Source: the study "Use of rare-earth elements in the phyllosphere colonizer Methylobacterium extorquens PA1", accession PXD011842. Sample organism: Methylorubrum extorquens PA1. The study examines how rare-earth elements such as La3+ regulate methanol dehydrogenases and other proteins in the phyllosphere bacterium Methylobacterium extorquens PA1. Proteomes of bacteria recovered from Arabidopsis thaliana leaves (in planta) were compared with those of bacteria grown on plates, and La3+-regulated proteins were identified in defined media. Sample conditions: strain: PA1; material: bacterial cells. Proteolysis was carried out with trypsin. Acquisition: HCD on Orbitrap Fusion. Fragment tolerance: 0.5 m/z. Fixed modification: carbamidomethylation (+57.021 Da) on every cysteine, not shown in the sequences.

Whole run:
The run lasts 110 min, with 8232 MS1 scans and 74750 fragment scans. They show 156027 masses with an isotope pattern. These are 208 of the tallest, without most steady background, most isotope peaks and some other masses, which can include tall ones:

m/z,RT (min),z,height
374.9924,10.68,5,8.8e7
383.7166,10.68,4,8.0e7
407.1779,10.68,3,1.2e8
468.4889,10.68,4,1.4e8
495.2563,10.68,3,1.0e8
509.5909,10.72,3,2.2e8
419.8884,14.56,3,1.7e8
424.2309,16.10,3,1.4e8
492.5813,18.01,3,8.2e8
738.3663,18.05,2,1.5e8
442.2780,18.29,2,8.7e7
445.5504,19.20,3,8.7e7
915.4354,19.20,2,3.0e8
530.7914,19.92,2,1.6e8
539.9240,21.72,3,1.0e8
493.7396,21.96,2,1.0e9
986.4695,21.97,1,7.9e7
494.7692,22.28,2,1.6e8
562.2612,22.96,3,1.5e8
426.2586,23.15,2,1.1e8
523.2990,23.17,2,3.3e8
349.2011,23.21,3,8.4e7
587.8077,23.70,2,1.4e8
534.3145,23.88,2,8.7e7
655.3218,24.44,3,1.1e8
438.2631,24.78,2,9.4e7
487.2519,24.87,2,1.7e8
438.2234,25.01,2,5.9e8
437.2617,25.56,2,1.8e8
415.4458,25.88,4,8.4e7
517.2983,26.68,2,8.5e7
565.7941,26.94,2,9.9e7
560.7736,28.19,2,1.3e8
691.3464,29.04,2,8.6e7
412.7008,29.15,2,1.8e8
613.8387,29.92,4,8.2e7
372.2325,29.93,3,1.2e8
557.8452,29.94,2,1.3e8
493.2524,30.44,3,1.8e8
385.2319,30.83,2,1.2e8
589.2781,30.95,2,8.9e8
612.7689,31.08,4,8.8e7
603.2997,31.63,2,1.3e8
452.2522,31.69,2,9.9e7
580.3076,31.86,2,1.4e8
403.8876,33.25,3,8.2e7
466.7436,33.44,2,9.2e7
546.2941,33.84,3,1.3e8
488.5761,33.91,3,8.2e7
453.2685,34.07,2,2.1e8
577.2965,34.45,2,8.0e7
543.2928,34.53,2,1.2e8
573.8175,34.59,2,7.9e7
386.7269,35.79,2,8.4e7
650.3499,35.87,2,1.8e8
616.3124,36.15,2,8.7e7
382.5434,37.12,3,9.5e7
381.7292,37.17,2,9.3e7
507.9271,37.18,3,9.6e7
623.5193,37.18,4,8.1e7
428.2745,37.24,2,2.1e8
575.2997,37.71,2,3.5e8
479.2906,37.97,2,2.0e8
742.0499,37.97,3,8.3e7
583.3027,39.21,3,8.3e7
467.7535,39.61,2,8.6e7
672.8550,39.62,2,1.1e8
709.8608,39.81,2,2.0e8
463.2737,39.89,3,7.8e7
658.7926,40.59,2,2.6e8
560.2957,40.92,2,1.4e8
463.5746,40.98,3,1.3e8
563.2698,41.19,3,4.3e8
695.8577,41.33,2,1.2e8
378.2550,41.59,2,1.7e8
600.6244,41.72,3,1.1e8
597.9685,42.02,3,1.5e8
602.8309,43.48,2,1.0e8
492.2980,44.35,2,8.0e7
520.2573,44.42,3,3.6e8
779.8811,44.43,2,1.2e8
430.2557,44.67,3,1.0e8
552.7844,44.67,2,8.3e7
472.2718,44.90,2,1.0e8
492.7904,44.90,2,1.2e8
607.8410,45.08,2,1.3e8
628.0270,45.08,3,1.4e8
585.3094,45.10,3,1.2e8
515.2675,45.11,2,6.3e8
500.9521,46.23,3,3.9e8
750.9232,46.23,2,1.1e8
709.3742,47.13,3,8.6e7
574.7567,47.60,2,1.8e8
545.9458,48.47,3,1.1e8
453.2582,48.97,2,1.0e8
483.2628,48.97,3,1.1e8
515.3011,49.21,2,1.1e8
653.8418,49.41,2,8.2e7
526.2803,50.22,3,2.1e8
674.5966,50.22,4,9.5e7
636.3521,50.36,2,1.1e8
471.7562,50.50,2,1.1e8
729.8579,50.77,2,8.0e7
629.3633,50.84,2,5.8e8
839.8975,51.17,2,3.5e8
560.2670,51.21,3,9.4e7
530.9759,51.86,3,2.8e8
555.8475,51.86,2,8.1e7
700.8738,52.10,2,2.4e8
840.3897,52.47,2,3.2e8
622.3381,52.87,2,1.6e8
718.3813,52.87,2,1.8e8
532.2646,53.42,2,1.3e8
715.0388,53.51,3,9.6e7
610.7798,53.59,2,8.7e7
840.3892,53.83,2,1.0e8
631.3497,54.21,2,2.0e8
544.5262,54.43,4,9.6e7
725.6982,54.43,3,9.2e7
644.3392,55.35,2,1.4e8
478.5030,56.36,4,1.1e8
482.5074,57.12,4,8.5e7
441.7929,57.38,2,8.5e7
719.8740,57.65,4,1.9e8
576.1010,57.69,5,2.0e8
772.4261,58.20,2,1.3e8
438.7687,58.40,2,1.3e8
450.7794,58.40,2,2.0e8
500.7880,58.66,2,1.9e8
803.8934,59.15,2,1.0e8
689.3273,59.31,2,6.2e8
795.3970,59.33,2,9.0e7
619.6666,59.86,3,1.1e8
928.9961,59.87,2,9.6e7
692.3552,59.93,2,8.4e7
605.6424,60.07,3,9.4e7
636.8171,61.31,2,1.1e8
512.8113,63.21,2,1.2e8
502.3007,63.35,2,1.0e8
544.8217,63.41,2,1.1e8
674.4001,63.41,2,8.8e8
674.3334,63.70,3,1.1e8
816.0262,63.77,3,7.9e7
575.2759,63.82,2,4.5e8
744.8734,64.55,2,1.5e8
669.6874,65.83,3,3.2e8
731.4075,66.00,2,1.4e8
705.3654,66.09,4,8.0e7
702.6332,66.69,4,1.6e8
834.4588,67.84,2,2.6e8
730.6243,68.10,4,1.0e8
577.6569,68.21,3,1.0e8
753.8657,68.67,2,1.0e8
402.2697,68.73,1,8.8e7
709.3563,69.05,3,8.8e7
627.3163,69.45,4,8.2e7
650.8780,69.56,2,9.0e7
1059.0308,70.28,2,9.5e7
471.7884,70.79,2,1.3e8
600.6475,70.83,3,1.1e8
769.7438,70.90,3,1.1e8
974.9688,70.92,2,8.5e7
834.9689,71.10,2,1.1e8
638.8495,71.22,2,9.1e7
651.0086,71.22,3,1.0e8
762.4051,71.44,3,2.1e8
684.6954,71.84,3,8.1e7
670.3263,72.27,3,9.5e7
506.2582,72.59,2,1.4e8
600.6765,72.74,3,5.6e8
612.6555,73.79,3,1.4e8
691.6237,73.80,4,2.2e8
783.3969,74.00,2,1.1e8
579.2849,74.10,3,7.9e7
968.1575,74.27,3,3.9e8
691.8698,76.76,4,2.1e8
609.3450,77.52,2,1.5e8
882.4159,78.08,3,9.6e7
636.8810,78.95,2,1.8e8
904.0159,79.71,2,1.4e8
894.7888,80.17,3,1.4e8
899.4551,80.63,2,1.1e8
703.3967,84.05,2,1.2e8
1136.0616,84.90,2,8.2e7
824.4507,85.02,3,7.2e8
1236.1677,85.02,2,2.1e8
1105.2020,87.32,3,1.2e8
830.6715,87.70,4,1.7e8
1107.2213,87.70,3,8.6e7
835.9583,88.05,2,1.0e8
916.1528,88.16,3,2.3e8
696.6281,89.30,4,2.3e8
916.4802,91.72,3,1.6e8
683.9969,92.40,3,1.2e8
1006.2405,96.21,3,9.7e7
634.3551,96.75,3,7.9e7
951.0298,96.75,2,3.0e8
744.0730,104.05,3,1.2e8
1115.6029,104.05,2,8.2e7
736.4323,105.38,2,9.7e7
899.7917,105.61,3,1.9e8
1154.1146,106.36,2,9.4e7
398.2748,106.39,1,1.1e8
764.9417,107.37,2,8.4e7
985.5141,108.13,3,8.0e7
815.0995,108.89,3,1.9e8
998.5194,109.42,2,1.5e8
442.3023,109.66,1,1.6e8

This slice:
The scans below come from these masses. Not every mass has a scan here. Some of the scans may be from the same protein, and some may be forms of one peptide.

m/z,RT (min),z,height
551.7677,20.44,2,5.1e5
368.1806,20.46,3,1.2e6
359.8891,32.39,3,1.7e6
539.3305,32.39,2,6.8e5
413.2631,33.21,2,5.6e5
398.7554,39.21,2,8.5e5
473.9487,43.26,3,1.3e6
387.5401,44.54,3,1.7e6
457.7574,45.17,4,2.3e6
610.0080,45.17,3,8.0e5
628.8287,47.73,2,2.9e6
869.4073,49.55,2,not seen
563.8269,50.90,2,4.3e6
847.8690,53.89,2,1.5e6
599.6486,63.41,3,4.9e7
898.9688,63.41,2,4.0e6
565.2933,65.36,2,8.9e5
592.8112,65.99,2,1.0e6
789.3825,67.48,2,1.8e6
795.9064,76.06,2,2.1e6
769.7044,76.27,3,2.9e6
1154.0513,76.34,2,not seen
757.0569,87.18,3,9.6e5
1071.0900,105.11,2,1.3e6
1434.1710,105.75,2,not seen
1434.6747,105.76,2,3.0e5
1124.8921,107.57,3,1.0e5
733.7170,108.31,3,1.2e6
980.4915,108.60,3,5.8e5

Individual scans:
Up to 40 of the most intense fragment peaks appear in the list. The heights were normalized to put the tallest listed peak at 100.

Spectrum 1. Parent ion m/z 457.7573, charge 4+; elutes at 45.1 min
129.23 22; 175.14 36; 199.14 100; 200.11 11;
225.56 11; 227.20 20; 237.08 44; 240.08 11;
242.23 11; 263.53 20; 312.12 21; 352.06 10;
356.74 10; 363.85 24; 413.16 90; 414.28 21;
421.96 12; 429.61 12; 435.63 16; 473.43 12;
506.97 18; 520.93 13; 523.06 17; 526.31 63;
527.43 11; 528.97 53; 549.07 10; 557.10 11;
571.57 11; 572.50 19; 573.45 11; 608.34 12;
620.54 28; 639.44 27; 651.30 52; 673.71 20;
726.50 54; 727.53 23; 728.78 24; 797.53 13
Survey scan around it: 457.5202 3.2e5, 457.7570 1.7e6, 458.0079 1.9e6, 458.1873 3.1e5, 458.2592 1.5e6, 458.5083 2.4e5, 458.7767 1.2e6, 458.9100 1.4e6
Candidate sequences: {"LIQQGKFDTASLITHR": 0.99}
Source protein: Glutathione-dependent formaldehyde dehydrogenase (BK022_08700, A0A1S1P1W9, Methylorubrum extorquens)
Assignments:
* 175.14 = y1
* 312.12 = y2
* 413.16 = y3
* 526.31 = y4
* 639.44 = y5
* 726.50 = y6
* 363.85 = y6++
* 673.71 = y12++
* 227.20 = b2
* 199.14 = a2
* 797.53 = y7 or b7-H2O
* 414.28 = y3 isotope
* 527.43 = y4 isotope
* 727.53 = y6 isotope

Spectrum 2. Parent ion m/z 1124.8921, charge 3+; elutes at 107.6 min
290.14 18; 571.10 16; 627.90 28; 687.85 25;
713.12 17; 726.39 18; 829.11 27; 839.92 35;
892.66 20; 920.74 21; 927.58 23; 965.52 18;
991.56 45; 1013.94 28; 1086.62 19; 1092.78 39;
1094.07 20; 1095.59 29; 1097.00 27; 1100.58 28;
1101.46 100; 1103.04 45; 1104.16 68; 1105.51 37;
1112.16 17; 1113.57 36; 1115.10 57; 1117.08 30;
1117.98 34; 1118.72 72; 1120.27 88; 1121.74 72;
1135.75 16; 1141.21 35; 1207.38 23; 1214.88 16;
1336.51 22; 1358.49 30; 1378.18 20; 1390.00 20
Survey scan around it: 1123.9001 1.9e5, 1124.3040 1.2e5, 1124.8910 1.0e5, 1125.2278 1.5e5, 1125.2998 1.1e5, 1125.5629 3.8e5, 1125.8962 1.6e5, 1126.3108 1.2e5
Candidate sequences: no reliable match

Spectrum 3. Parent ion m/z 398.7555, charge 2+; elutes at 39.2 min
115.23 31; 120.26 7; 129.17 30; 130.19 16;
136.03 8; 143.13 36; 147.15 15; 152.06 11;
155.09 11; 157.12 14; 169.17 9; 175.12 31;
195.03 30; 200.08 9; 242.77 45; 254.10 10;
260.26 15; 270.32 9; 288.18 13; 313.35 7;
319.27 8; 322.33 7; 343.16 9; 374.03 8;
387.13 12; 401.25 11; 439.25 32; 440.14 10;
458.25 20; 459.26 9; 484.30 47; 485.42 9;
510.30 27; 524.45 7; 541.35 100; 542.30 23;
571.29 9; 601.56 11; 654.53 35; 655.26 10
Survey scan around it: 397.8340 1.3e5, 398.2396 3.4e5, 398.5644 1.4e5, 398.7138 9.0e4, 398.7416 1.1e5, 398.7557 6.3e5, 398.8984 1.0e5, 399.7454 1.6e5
Candidate sequences: {"AALGPVLR": 0.99}
Source protein: Protein nucleotidyltransferase YdiU (ydiU, A9W9J2, Methylorubrum extorquens)
Assignments:
* 175.12 = y1
* 288.18 = y2
* 387.13 = y3
* 484.30 = y4
* 242.77 = y4++
* 541.35 = y5
* 654.53 = y6
* 143.13 = b2
* 313.35 = b4
* 157.12 = y1-H2O
* 524.45 = y5-NH3
* 115.23 = a2
* 485.42 = y4 isotope
* 542.30 = y5 isotope

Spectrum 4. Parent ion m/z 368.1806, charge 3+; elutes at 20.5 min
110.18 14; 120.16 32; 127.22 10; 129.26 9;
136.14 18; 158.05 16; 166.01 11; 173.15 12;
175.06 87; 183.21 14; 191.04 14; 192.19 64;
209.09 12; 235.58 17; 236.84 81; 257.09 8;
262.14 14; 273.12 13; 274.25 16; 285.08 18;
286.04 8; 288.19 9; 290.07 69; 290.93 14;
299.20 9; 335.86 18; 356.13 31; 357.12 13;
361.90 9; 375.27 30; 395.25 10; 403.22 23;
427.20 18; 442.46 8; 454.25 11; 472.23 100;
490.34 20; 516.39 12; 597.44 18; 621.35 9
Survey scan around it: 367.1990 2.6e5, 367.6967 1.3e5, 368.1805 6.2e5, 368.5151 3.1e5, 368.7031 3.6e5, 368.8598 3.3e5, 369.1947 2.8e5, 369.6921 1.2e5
Candidate sequences: {"AFHAADSIDR": 0.99}
Source protein: HD domain-containing protein (KEC54_15095, A0AAX3W8Z7, Methylorubrum extorquens)
Assignments:
* 175.06 = y1
* 290.07 = y2
* 403.22 = y3
* 490.34 = y4
* 516.39 = y9++
* 356.13 = b3
* 427.20 = b4
* 158.05 = y1-NH3
* 273.12 = y2-NH3
* 472.23 = y4-H2O
* 191.04 = a2
* 120.16 = imm(F)

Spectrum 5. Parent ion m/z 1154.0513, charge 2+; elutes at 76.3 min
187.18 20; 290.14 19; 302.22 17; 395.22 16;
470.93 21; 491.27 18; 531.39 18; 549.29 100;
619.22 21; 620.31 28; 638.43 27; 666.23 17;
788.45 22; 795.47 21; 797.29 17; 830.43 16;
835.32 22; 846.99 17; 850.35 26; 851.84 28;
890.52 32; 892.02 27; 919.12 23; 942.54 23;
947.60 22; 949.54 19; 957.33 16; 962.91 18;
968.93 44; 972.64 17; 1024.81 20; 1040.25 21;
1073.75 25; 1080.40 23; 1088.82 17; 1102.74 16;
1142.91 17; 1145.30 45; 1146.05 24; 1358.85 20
Candidate sequences: {"SGDVLGHEFMGEVVETAPGFTK": 0.90}
Source protein: Glutathione-dependent formaldehyde dehydrogenase (BK022_08700, A0A1S1P1W9, Methylorubrum extorquens)
Assignments:
* 395.22 = y3
* 549.29 = y5
* 620.31 = y6
* 850.35 = y8
* 949.54 = y9
* 1024.81 = y19++
* 666.23 = b7
* 795.47 = b8
* 942.54 = b9
* 1358.85 = b13
* 531.39 = y5-H2O
* 638.43 = a7
* 1145.30 = parent-H2O++

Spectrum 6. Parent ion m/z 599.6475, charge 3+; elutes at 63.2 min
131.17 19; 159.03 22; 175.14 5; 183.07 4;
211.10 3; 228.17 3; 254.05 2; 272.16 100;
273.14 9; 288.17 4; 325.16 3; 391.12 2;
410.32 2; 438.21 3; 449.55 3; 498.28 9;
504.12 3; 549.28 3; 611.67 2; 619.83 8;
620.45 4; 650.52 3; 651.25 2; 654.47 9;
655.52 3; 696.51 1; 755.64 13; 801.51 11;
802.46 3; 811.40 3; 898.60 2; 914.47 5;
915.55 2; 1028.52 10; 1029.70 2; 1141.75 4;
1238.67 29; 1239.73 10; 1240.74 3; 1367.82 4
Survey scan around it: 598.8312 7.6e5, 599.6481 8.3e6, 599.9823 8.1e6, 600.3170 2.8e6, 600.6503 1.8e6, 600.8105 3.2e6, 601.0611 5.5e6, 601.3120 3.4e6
Candidate sequences: {"SAEPLNLFGVPERDPR": 0.90}
Source protein: Uncharacterized protein (KEC54_16800, A0AAX3W9V3, Methylorubrum extorquens)
Assignments:
* 175.14 = y1
* 272.16 = y2
* 650.52 = y11++
* 755.64 = y13++
* 504.12 = y13+++
* 159.03 = b2
* 288.17 = b3
* 498.28 = b5
* 1028.52 = b10
* 654.47 = y5-H2O
* 131.17 = a2
* 655.52 = y5-H2O isotope
* 1029.70 = b10 isotope

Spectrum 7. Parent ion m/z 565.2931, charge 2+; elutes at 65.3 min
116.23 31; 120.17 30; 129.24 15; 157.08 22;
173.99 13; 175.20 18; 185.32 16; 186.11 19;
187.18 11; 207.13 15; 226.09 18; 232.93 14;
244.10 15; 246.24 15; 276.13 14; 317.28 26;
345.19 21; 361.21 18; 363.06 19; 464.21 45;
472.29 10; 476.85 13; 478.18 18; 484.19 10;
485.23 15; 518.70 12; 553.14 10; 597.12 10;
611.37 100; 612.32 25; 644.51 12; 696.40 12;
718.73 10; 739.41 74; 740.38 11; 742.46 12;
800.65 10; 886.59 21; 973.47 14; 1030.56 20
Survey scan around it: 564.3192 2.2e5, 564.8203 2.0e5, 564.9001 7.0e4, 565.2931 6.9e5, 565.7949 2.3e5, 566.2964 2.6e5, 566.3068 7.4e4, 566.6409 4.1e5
Candidate sequences: {"VGSFQFFAAR": 0.99}
Source protein: Protein nucleotidyltransferase YdiU (ydiU, A9W9J2, Methylorubrum extorquens)
Assignments:
* 175.20 = y1
* 246.24 = y2
* 317.28 = y3
* 464.21 = y4
* 611.37 = y5
* 739.41 = y6
* 886.59 = y7
* 973.47 = y8
* 1030.56 = y9
* 157.08 = b2
* 244.10 = b3
* 226.09 = b3-H2O
* 129.24 = a2
* 120.17 = imm(F)
* 612.32 = y5 isotope
* 740.38 = y6 isotope

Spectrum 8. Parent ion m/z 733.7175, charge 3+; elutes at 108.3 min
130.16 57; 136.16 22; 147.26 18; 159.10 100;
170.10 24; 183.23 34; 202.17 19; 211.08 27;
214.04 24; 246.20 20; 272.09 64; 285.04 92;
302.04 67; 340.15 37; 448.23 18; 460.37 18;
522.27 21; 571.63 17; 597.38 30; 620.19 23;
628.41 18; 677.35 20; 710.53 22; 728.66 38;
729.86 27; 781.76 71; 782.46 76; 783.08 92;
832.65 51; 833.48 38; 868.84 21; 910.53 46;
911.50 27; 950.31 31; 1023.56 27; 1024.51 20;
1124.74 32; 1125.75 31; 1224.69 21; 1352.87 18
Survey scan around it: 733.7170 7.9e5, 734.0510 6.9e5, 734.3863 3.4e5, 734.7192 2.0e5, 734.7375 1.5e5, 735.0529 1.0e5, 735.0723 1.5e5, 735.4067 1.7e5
Candidate sequences: {"WDYATPIEVTLEALHDVVK": 0.99}
Source protein: NAD(P)-dependent aldo/keto reductase (TK0001_0670, A0A2N9AJ82, Methylorubrum extorquens)
Assignments:
* 147.26 = y1
* 246.20 = y2
* 460.37 = y4
* 597.38 = y5
* 710.53 = y6
* 910.53 = y8
* 1023.56 = y9
* 1124.74 = y10
* 1352.87 = y12
* 677.35 = y12++
* 832.65 = y15++
* 302.04 = b2
* 130.16 = y1-NH3
* 781.76 = y14++ or y7
* 136.16 = imm(Y)
* 159.10 = imm(W)
* 911.50 = y8 isotope
* 1024.51 = y9 isotope

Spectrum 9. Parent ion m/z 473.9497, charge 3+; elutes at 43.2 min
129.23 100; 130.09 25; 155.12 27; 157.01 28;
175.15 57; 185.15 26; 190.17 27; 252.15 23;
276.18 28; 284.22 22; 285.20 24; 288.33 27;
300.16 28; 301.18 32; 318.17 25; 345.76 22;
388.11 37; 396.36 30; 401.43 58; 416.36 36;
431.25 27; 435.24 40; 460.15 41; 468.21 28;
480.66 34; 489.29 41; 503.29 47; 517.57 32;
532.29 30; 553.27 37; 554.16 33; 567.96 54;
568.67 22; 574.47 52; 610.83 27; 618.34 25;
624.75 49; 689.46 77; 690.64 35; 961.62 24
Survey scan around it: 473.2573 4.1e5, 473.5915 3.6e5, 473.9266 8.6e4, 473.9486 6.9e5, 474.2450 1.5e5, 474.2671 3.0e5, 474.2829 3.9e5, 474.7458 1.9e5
Candidate sequences: {"KAIFSAIDASLKR": 0.99}
Source protein: NAD(P)-dependent aldo/keto reductase (TK0001_0670, A0A2N9AJ82, Methylorubrum extorquens)
Assignments:
* 175.15 = y1
* 416.36 = y3
* 503.29 = y4
* 252.15 = y4++
* 574.47 = y5
* 689.46 = y6
* 480.66 = y9++
* 610.83 = y11++
* 431.25 = y12+++
* 618.34 = b6
* 157.01 = b3++ or y1-H2O
* 285.20 = y2-H2O or a3
* 468.21 = parent-H2O+++
* 690.64 = y6 isotope

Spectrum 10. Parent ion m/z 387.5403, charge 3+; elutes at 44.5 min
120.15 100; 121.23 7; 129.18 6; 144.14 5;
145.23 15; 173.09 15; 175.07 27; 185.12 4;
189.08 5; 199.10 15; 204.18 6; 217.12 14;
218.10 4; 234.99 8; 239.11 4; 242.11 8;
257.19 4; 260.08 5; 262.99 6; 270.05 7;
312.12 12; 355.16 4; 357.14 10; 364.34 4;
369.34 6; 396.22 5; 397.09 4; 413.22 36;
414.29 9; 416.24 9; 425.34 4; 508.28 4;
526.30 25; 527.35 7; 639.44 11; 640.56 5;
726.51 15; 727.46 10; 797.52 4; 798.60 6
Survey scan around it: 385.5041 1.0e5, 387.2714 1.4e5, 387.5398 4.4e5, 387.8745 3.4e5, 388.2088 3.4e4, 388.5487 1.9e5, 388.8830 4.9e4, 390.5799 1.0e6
Relative to scan 1, this peptide measures about 667.40 Da lighter. Recurring here: scan 1's y1, y2, y3, y4, y5 and y6.
Candidate sequences: {"FDTASLITHR": 0.99}
Source protein: Glutathione-dependent formaldehyde dehydrogenase (BK022_08700, A0A1S1P1W9, Methylorubrum extorquens)
Assignments:
* 175.07 = y1
* 312.12 = y2
* 413.22 = y3
* 526.30 = y4
* 639.44 = y5
* 726.51 = y6
* 797.52 = y7
* 262.99 = b2
* 425.34 = b8++
* 396.22 = y3-NH3
* 508.28 = y4-H2O
* 416.24 = b8-H2O++
* 120.15 = imm(F)
* 414.29 = y3 isotope
* 527.35 = y4 isotope
* 640.56 = y5 isotope

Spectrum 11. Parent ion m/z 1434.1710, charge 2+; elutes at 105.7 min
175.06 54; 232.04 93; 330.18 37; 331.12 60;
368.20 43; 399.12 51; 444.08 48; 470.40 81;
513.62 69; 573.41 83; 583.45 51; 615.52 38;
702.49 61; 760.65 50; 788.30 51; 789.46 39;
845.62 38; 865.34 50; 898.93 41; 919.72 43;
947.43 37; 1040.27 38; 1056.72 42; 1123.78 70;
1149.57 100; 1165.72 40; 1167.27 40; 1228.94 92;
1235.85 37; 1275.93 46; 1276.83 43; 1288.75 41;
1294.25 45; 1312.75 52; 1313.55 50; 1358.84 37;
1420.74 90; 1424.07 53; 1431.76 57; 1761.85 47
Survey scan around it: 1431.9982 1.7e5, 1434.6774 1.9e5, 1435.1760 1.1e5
Candidate sequences: {"ALDLGINFFDTANYYSDGTSEEIVGR": 0.99}
Source protein: NAD(P)-dependent aldo/keto reductase (TK0001_0670, A0A2N9AJ82, Methylorubrum extorquens)
Assignments:
* 175.06 = y1
* 232.04 = y2
* 331.12 = y3
* 573.41 = y5
* 702.49 = y6
* 947.43 = y9
* 1149.57 = y11
* 1312.75 = y12
* 1761.85 = y16
* 470.40 = b5
* 583.45 = b6

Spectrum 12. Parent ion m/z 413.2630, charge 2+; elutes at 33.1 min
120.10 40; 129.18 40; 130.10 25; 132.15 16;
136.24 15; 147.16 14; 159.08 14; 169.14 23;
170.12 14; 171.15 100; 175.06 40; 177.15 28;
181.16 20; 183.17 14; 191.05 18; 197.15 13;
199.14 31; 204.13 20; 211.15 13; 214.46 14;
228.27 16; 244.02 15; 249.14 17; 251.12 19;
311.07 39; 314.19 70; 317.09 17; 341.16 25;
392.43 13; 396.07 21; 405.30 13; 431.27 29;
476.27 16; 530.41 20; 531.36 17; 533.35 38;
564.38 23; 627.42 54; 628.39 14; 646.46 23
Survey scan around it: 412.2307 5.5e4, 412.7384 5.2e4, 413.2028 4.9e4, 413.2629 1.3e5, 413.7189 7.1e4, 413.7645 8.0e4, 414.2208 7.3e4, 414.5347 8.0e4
Candidate sequences: {"VVPVNIGK": 0.95}
Source protein: Glutathione S-transferase (BK022_21855, A0A1S1P1X4, Methylorubrum extorquens)
Assignments:
* 147.16 = y1
* 204.13 = y2
* 317.09 = y3
* 431.27 = y4
* 530.41 = y5
* 627.42 = y6
* 314.19 = y6++
* 199.14 = b2
* 129.18 = y1-H2O
* 181.16 = b2-H2O
* 171.15 = a2
* 628.39 = y6 isotope

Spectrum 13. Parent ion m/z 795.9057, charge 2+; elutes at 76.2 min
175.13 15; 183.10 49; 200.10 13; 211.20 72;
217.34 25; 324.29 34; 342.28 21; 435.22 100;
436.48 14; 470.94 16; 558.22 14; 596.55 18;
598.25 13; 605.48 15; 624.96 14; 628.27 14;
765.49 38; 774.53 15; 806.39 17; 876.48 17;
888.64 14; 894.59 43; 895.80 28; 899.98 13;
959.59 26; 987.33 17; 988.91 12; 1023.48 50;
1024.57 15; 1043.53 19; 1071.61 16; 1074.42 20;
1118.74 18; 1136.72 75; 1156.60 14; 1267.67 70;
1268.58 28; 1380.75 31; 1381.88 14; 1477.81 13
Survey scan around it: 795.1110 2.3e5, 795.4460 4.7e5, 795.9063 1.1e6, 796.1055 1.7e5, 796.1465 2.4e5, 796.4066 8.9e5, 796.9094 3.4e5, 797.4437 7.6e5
Candidate sequences: {"IPIMLEECGLPYR": 0.99}
Source protein: Glutathione S-transferase (BK022_21855, A0A1S1P1X4, Methylorubrum extorquens)
Assignments:
* 175.13 = y1
* 435.22 = y3
* 605.48 = y5
* 765.49 = y6
* 894.59 = y7
* 1023.48 = y8
* 1136.72 = y9
* 1267.67 = y10
* 1380.75 = y11
* 1477.81 = y12
* 211.20 = b2
* 324.29 = b3
* 1043.53 = b9
* 1156.60 = b10
* 876.48 = y7-H2O
* 183.10 = a2
* 1024.57 = y8 isotope
* 1268.58 = y10 isotope
* 1381.88 = y11 isotope

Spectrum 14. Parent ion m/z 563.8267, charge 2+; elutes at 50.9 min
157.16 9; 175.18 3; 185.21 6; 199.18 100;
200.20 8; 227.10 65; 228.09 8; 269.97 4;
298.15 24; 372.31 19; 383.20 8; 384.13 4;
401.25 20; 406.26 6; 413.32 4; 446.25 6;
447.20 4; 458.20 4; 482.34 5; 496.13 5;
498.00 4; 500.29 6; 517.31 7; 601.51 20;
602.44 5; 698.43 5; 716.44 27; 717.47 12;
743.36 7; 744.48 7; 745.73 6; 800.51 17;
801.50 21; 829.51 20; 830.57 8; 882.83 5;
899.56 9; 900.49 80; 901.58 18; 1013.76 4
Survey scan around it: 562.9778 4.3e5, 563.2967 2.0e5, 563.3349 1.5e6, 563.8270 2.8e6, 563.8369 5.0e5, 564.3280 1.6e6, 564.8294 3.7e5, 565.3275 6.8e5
Candidate sequences: {"IIAIDTVPER": 0.99}
Source protein: Glutathione-dependent formaldehyde dehydrogenase (BK022_08700, A0A1S1P1W9, Methylorubrum extorquens)
Assignments:
* 175.18 = y1
* 401.25 = y3
* 500.29 = y4
* 601.51 = y5
* 716.44 = y6
* 829.51 = y7
* 900.49 = y8
* 1013.76 = y9
* 227.10 = b2
* 298.15 = b3
* 157.16 = y1-H2O
* 482.34 = y4-H2O
* 199.18 = a2
* 602.44 = y5 isotope
* 717.47 = y6 isotope
* 830.57 = y7 isotope
* 901.58 = y8 isotope

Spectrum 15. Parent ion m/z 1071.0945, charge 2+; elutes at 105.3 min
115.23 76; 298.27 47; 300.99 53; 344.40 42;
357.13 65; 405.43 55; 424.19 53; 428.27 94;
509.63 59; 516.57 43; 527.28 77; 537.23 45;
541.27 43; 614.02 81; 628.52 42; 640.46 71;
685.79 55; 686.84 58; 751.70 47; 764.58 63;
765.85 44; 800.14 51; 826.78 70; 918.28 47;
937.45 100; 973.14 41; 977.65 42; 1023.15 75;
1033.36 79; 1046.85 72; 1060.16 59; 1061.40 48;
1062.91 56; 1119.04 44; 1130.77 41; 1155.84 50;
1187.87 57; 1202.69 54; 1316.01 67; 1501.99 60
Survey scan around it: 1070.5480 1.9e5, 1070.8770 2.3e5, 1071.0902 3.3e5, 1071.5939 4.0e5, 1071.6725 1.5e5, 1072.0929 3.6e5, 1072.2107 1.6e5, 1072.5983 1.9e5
Candidate sequences: {"GGEIIAVWGAGPVGLFAIQSAK": 0.90}
Source protein: Glutathione-dependent formaldehyde dehydrogenase (BK022_08700, A0A1S1P1W9, Methylorubrum extorquens)
Assignments:
* 764.58 = y7
* 1130.77 = y11
* 1187.87 = y12
* 1316.01 = y14
* 1501.99 = y15
* 751.70 = y15++
* 115.23 = b2
* 357.13 = b4
* 541.27 = b6
* 640.46 = b7
* 826.78 = b8

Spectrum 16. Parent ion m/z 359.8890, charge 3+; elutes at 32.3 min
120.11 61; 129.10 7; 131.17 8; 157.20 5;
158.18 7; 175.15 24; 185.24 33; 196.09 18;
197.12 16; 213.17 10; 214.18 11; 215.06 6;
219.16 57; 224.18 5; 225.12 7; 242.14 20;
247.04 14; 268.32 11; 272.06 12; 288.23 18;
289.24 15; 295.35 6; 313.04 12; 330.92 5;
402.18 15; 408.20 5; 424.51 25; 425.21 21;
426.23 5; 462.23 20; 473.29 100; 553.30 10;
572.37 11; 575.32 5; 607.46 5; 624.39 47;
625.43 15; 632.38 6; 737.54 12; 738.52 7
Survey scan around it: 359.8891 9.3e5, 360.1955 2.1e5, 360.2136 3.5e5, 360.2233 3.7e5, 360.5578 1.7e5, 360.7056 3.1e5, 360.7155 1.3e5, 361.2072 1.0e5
Candidate sequences: {"VLQIAQHLR": 0.99}
Source protein: HD domain-containing protein (KEC54_15095, A0AAX3W8Z7, Methylorubrum extorquens)
Assignments:
* 175.15 = y1
* 288.23 = y2
* 425.21 = y3
* 553.30 = y4
* 624.39 = y5
* 313.04 = y5++
* 737.54 = y6
* 213.17 = b2
* 157.20 = y1-H2O
* 158.18 = y1-NH3
* 408.20 = y3-NH3
* 185.24 = a2 or y4+++
* 426.23 = y3 isotope
* 625.43 = y5 isotope
* 738.52 = y6 isotope

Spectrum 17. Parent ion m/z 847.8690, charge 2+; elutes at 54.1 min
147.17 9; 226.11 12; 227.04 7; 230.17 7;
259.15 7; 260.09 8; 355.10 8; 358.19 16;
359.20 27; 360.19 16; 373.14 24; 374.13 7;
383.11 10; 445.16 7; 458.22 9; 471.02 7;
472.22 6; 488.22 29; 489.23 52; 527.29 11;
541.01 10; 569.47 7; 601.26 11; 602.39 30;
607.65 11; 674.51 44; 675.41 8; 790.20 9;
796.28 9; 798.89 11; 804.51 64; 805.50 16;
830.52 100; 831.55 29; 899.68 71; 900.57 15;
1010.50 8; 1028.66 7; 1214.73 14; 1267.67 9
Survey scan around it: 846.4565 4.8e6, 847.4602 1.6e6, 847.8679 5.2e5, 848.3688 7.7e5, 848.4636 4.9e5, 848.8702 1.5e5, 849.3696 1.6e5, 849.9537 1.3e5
Candidate sequences: unknown

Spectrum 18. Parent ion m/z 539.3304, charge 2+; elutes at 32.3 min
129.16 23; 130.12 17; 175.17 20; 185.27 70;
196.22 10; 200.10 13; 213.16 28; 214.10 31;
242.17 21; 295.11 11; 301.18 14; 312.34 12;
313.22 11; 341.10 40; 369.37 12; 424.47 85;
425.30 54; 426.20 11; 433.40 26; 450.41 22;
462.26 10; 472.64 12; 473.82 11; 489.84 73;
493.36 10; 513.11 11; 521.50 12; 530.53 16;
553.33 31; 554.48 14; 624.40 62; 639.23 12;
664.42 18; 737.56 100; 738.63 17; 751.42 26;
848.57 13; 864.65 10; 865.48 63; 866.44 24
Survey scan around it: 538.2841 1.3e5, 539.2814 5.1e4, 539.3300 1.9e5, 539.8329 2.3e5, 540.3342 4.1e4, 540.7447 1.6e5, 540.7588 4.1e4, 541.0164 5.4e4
Same neutral mass as scan 16, in a different charge state and at about the same time. Shared peaks include that scan's b2, y1, y3, y4, y5 and y6.
Candidate sequences: {"VLQIAQHLR": 0.99}
Source protein: HD domain-containing protein (KEC54_15095, A0AAX3W8Z7, Methylorubrum extorquens)
Assignments:
* 175.17 = y1
* 425.30 = y3
* 553.33 = y4
* 624.40 = y5
* 737.56 = y6
* 369.37 = y6++
* 865.48 = y7
* 433.40 = y7++
* 489.84 = y8++
* 213.16 = b2
* 341.10 = b3
* 185.27 = a2
* 530.53 = parent-H2O++
* 426.20 = y3 isotope
* 554.48 = y4 isotope
* 738.63 = y6 isotope
* 866.44 = y7 isotope

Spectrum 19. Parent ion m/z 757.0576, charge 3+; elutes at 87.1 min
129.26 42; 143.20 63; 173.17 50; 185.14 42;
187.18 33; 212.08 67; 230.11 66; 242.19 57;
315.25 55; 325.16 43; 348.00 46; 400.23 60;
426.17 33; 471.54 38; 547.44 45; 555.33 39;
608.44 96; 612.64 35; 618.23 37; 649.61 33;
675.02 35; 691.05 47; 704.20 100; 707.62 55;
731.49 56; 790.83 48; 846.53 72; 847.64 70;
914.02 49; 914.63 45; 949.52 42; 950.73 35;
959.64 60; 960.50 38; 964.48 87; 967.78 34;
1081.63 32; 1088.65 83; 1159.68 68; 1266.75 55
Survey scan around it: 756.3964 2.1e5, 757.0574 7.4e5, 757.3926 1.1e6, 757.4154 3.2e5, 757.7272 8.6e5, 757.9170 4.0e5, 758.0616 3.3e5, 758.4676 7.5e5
Candidate sequences: {"AASLTMDTVLGEMELVHAGPVK": 0.99}
Source protein: HD domain-containing protein (KEC54_15095, A0AAX3W8Z7, Methylorubrum extorquens)
Assignments:
* 400.23 = y4
* 471.54 = y5
* 608.44 = y6
* 707.62 = y7
* 949.52 = y9
* 1266.75 = y12
* 790.83 = y15++
* 143.20 = b2
* 230.11 = b3
* 129.26 = y1-H2O

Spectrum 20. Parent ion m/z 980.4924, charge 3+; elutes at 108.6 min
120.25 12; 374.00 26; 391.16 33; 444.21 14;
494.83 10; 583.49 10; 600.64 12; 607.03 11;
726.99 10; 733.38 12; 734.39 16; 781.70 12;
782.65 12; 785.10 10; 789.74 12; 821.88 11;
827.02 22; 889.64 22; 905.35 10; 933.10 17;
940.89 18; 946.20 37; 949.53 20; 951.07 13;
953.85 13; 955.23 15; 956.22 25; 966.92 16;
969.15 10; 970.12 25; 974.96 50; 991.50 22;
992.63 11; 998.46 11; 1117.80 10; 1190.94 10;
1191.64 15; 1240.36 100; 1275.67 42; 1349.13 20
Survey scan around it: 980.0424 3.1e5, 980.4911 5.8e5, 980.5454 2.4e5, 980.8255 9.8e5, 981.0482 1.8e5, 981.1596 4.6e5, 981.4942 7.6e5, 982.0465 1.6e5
Candidate sequences: {"QDFAPFETLLTVLARPYEDQPDFAR": 0.90}
Source protein: Protein nucleotidyltransferase YdiU (ydiU, A9W9J2, Methylorubrum extorquens)
Assignments:
* 733.38 = y6
* 789.74 = y13++
* 889.64 = y15++
* 946.20 = y16++
* 1117.80 = y19++
* 1190.94 = y20++
* 827.02 = y21+++
* 1349.13 = y23++
* 391.16 = b3
* 374.00 = b3-NH3
* 444.21 = b4-H2O
* 120.25 = imm(F)

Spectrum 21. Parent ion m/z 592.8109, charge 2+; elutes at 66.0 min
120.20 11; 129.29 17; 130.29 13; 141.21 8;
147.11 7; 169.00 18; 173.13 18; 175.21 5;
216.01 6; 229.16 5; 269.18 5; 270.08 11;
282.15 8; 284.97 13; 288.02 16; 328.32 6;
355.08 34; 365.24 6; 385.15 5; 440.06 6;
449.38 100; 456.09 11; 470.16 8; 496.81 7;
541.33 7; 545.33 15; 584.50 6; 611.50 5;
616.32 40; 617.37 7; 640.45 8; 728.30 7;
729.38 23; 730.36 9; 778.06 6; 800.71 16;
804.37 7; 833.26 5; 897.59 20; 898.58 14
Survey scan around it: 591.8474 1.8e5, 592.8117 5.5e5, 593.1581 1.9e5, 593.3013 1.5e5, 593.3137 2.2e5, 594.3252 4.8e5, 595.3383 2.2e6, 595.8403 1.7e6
Candidate sequences: {"DGDPALAGDLLK": 0.99}
Source protein: Protein nucleotidyltransferase YdiU (ydiU, A9W9J2, Methylorubrum extorquens)
Assignments:
* 147.11 = y1
* 545.33 = y5
* 616.32 = y6
* 729.38 = y7
* 365.24 = y7++
* 800.71 = y8
* 897.59 = y9
* 449.38 = y9++
* 173.13 = b2
* 288.02 = b3
* 385.15 = b4
* 456.09 = b5
* 640.45 = b7
* 355.08 = y3-H2O
* 470.16 = y4-H2O
* 270.08 = b3-H2O
* 541.33 = a6
* 617.37 = y6 isotope
* 730.36 = y7 isotope
* 898.58 = y9 isotope

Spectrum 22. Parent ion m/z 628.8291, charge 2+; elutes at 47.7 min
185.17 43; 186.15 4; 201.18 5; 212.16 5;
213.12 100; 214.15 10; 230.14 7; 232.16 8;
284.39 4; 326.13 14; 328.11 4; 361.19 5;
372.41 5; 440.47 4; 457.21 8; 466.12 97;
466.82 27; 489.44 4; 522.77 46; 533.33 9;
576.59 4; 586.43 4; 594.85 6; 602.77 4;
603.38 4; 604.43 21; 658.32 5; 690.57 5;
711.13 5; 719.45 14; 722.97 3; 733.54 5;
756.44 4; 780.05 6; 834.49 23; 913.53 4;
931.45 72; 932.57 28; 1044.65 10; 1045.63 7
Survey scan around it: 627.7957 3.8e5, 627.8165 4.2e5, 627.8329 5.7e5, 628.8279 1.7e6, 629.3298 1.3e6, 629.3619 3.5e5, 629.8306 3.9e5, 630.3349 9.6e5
Candidate sequences: {"LVLPDDATAEGR": 0.99}
Source protein: HD domain-containing protein (KEC54_15095, A0AAX3W8Z7, Methylorubrum extorquens)
Assignments:
* 232.16 = y2
* 361.19 = y3
* 533.33 = y5
* 604.43 = y6
* 719.45 = y7
* 834.49 = y8
* 931.45 = y9
* 466.12 = y9++
* 1044.65 = y10
* 522.77 = y10++
* 213.12 = b2
* 326.13 = b3
* 586.43 = y6-H2O
* 913.53 = y9-H2O
* 457.21 = y9-H2O++
* 185.17 = a2
* 932.57 = y9 isotope
* 1045.63 = y10 isotope

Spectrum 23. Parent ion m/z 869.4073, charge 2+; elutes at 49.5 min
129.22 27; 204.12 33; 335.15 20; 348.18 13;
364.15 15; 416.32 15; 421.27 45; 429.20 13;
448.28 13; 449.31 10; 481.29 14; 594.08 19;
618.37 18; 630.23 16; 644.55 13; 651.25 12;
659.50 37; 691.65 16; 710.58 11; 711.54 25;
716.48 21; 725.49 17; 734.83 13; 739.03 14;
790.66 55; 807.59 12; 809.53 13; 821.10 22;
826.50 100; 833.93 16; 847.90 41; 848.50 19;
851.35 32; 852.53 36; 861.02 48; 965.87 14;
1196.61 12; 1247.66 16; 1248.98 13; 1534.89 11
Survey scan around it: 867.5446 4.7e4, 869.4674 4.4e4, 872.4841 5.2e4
Candidate sequences: {"(carb)-DFDAGSARQESDLVGK": 0.35}
Source protein: NAD(P)-dependent aldo/keto reductase (TK0001_0670, A0A2N9AJ82, Methylorubrum extorquens), if the peptide is right
Assignments:
* 204.12 = y2
* 416.32 = y4
* 618.37 = y6
* 659.50 = y13++
* 790.66 = y15++
* 421.27 = b3
* 1534.89 = b14
* 129.22 = y1-H2O
* 429.20 = y8-H2O++

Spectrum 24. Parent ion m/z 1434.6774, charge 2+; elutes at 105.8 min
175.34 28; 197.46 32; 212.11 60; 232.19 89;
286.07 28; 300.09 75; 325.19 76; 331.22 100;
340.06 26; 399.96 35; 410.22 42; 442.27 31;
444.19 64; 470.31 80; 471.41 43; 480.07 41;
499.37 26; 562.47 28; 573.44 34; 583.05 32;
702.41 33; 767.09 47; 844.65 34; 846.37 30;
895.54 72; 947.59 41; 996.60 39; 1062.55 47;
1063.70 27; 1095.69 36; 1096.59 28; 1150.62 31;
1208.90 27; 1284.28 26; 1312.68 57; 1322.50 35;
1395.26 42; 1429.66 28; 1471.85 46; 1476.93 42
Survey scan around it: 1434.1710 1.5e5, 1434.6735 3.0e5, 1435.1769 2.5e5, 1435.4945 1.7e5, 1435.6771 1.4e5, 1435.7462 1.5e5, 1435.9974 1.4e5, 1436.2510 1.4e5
Candidate sequences: {"ALDLGINFFDTANYYSDGTSEEIVGR picked at isotope +1": 0.98}
Source protein: NAD(P)-dependent aldo/keto reductase (TK0001_0670, A0A2N9AJ82, Methylorubrum extorquens)
Assignments:
* 175.34 = y1
* 232.19 = y2
* 331.22 = y3
* 444.19 = y4
* 573.44 = y5
* 702.41 = y6
* 947.59 = y9
* 1062.55 = y10
* 1312.68 = y12
* 300.09 = b3
* 470.31 = b5
* 442.27 = a5
* 1063.70 = y10 isotope

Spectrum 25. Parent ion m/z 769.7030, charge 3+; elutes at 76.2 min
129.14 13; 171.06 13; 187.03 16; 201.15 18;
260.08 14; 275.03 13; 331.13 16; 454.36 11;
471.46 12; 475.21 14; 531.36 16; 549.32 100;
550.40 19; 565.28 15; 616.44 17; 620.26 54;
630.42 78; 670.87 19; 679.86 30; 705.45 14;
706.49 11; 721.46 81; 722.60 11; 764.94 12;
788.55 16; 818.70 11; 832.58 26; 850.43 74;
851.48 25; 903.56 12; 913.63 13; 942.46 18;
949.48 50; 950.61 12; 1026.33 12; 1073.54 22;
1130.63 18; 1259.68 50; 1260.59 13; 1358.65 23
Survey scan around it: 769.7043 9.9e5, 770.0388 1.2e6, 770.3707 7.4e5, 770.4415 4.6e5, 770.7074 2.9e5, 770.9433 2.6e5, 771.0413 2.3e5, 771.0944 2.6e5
The same neutral mass as scan 5, in a different charge state and at about the same time. Shared peaks include scan 5's b9, b13, y5, y6, y8 and y9.
Candidate sequences: {"SGDVLGHEFMGEVVETAPGFTK": 0.90}
Source protein: Glutathione-dependent formaldehyde dehydrogenase (BK022_08700, A0A1S1P1W9, Methylorubrum extorquens)
Assignments:
* 549.32 = y5
* 620.26 = y6
* 721.46 = y7
* 850.43 = y8
* 949.48 = y9
* 475.21 = y9++
* 260.08 = b3
* 942.46 = b9
* 1073.54 = b10
* 1130.63 = b11
* 1259.68 = b12
* 630.42 = b12++
* 1358.65 = b13
* 679.86 = b13++
* 129.14 = y1-H2O
* 531.36 = y5-H2O
* 670.87 = b13-H2O++
* 550.40 = y5 isotope
* 722.60 = y7 isotope
* 851.48 = y8 isotope
* 950.61 = y9 isotope
* 1260.59 = b12 isotope

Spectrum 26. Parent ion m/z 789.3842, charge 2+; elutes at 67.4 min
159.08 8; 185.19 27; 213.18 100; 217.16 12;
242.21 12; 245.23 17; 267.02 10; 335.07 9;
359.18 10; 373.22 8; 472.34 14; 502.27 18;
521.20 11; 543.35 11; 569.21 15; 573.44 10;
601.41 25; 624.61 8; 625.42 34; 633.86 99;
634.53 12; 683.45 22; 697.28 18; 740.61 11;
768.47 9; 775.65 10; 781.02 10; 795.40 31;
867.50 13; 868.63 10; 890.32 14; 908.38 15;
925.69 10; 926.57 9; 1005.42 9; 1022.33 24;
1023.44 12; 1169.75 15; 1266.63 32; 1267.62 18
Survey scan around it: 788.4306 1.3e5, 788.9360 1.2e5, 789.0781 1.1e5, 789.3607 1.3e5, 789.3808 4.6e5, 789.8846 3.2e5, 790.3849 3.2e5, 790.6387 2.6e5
Candidate sequences: {"IVVPFNINCGECR": 0.99}
Source protein: Glutathione-dependent formaldehyde dehydrogenase (BK022_08700, A0A1S1P1W9, Methylorubrum extorquens)
Assignments:
* 335.07 = y2
* 521.20 = y4
* 795.40 = y6
* 908.38 = y7
* 1022.33 = y8
* 1169.75 = y9
* 1266.63 = y10
* 633.86 = y10++
* 683.45 = y11++
* 213.18 = b2
* 890.32 = y7-H2O
* 1005.42 = y8-NH3
* 185.19 = a2
* 1023.44 = y8 isotope
* 1267.62 = y10 isotope

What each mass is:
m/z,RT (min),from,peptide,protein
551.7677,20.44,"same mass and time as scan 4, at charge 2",AFHAADSIDR,HD domain-containing protein (A0AAX3W8Z7)
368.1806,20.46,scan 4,AFHAADSIDR,HD domain-containing protein (A0AAX3W8Z7)
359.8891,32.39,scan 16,VLQIAQHLR,HD domain-containing protein (A0AAX3W8Z7)
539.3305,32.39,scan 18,VLQIAQHLR,HD domain-containing protein (A0AAX3W8Z7)
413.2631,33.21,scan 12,VVPVNIGK,Glutathione S-transferase (A0A1S1P1X4)
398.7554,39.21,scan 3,AALGPVLR,ydiU
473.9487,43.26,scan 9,KAIFSAIDASLKR,NAD(P)-dependent aldo/keto reductase (A0A2N9AJ82)
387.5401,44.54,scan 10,FDTASLITHR,Glutathione-dependent formaldehyde dehydrogenase (A0A1S1P1W9)
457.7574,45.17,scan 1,LIQQGKFDTASLITHR,Glutathione-dependent formaldehyde dehydrogenase (A0A1S1P1W9)
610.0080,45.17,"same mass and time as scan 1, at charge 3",LIQQGKFDTASLITHR,Glutathione-dependent formaldehyde dehydrogenase (A0A1S1P1W9)
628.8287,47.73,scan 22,LVLPDDATAEGR,HD domain-containing protein (A0AAX3W8Z7)
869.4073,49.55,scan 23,(carb)-DFDAGSARQESDLVGK (only a guess),"NAD(P)-dependent aldo/keto reductase (A0A2N9AJ82), if the peptide is right"
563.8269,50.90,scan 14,IIAIDTVPER,Glutathione-dependent formaldehyde dehydrogenase (A0A1S1P1W9)
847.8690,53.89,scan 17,no label,-
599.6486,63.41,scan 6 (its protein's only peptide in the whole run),SAEPLNLFGVPERDPR,Uncharacterized protein (A0AAX3W9V3) (rests on one peptide)
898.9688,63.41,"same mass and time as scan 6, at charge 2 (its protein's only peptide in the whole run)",SAEPLNLFGVPERDPR,Uncharacterized protein (A0AAX3W9V3) (rests on one peptide)
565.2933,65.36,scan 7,VGSFQFFAAR,ydiU
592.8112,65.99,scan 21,DGDPALAGDLLK,ydiU
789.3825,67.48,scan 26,IVVPFNINCGECR,Glutathione-dependent formaldehyde dehydrogenase (A0A1S1P1W9)
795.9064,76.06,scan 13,IPIMLEECGLPYR,Glutathione S-transferase (A0A1S1P1X4)
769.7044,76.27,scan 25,SGDVLGHEFMGEVVETAPGFTK,Glutathione-dependent formaldehyde dehydrogenase (A0A1S1P1W9)
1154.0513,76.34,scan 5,SGDVLGHEFMGEVVETAPGFTK,Glutathione-dependent formaldehyde dehydrogenase (A0A1S1P1W9)
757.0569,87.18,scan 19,AASLTMDTVLGEMELVHAGPVK,HD domain-containing protein (A0AAX3W8Z7)
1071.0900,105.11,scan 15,GGEIIAVWGAGPVGLFAIQSAK,Glutathione-dependent formaldehyde dehydrogenase (A0A1S1P1W9)
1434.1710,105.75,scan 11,ALDLGINFFDTANYYSDGTSEEIVGR,NAD(P)-dependent aldo/keto reductase (A0A2N9AJ82)
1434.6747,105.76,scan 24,ALDLGINFFDTANYYSDGTSEEIVGR picked at isotope +1,NAD(P)-dependent aldo/keto reductase (A0A2N9AJ82)
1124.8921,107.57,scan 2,no label,-
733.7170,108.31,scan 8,WDYATPIEVTLEALHDVVK,NAD(P)-dependent aldo/keto reductase (A0A2N9AJ82)
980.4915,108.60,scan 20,QDFAPFETLLTVLARPYEDQPDFAR,ydiU

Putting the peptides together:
- Scans 1, 5, 10, 14, 15, 25 and 26: 6 peptides of Glutathione-dependent formaldehyde dehydrogenase (BK022_08700, A0A1S1P1W9, Methylorubrum extorquens). These scans cover residues 54-75, 82-94, 185-206, 213-222 and 346-361 of its 390 residues.
- Scans 3, 7, 20 and 21: 4 peptides of Protein nucleotidyltransferase YdiU (ydiU, A9W9J2, Methylorubrum extorquens). These scans cover residues 125-132, 181-190, 349-360 and 455-479 of its 497 residues.
- Scans 4, 16, 18, 19 and 22: 4 peptides of HD domain-containing protein (KEC54_15095, A0AAX3W8Z7, Methylorubrum extorquens). These scans cover residues 241-293 of its 306 residues.
- Scans 8, 9, 11 and 24: 3 peptides of NAD(P)-dependent aldo/keto reductase (TK0001_0670, A0A2N9AJ82, Methylorubrum extorquens). These scans cover residues 51-76, 109-121 and 135-153 of its 330 residues. Scan 23 may belong here too.
- Scans 12 and 13: 2 peptides of Glutathione S-transferase (BK022_21855, A0A1S1P1X4, Methylorubrum extorquens). These scans cover residues 22-42 of its 211 residues.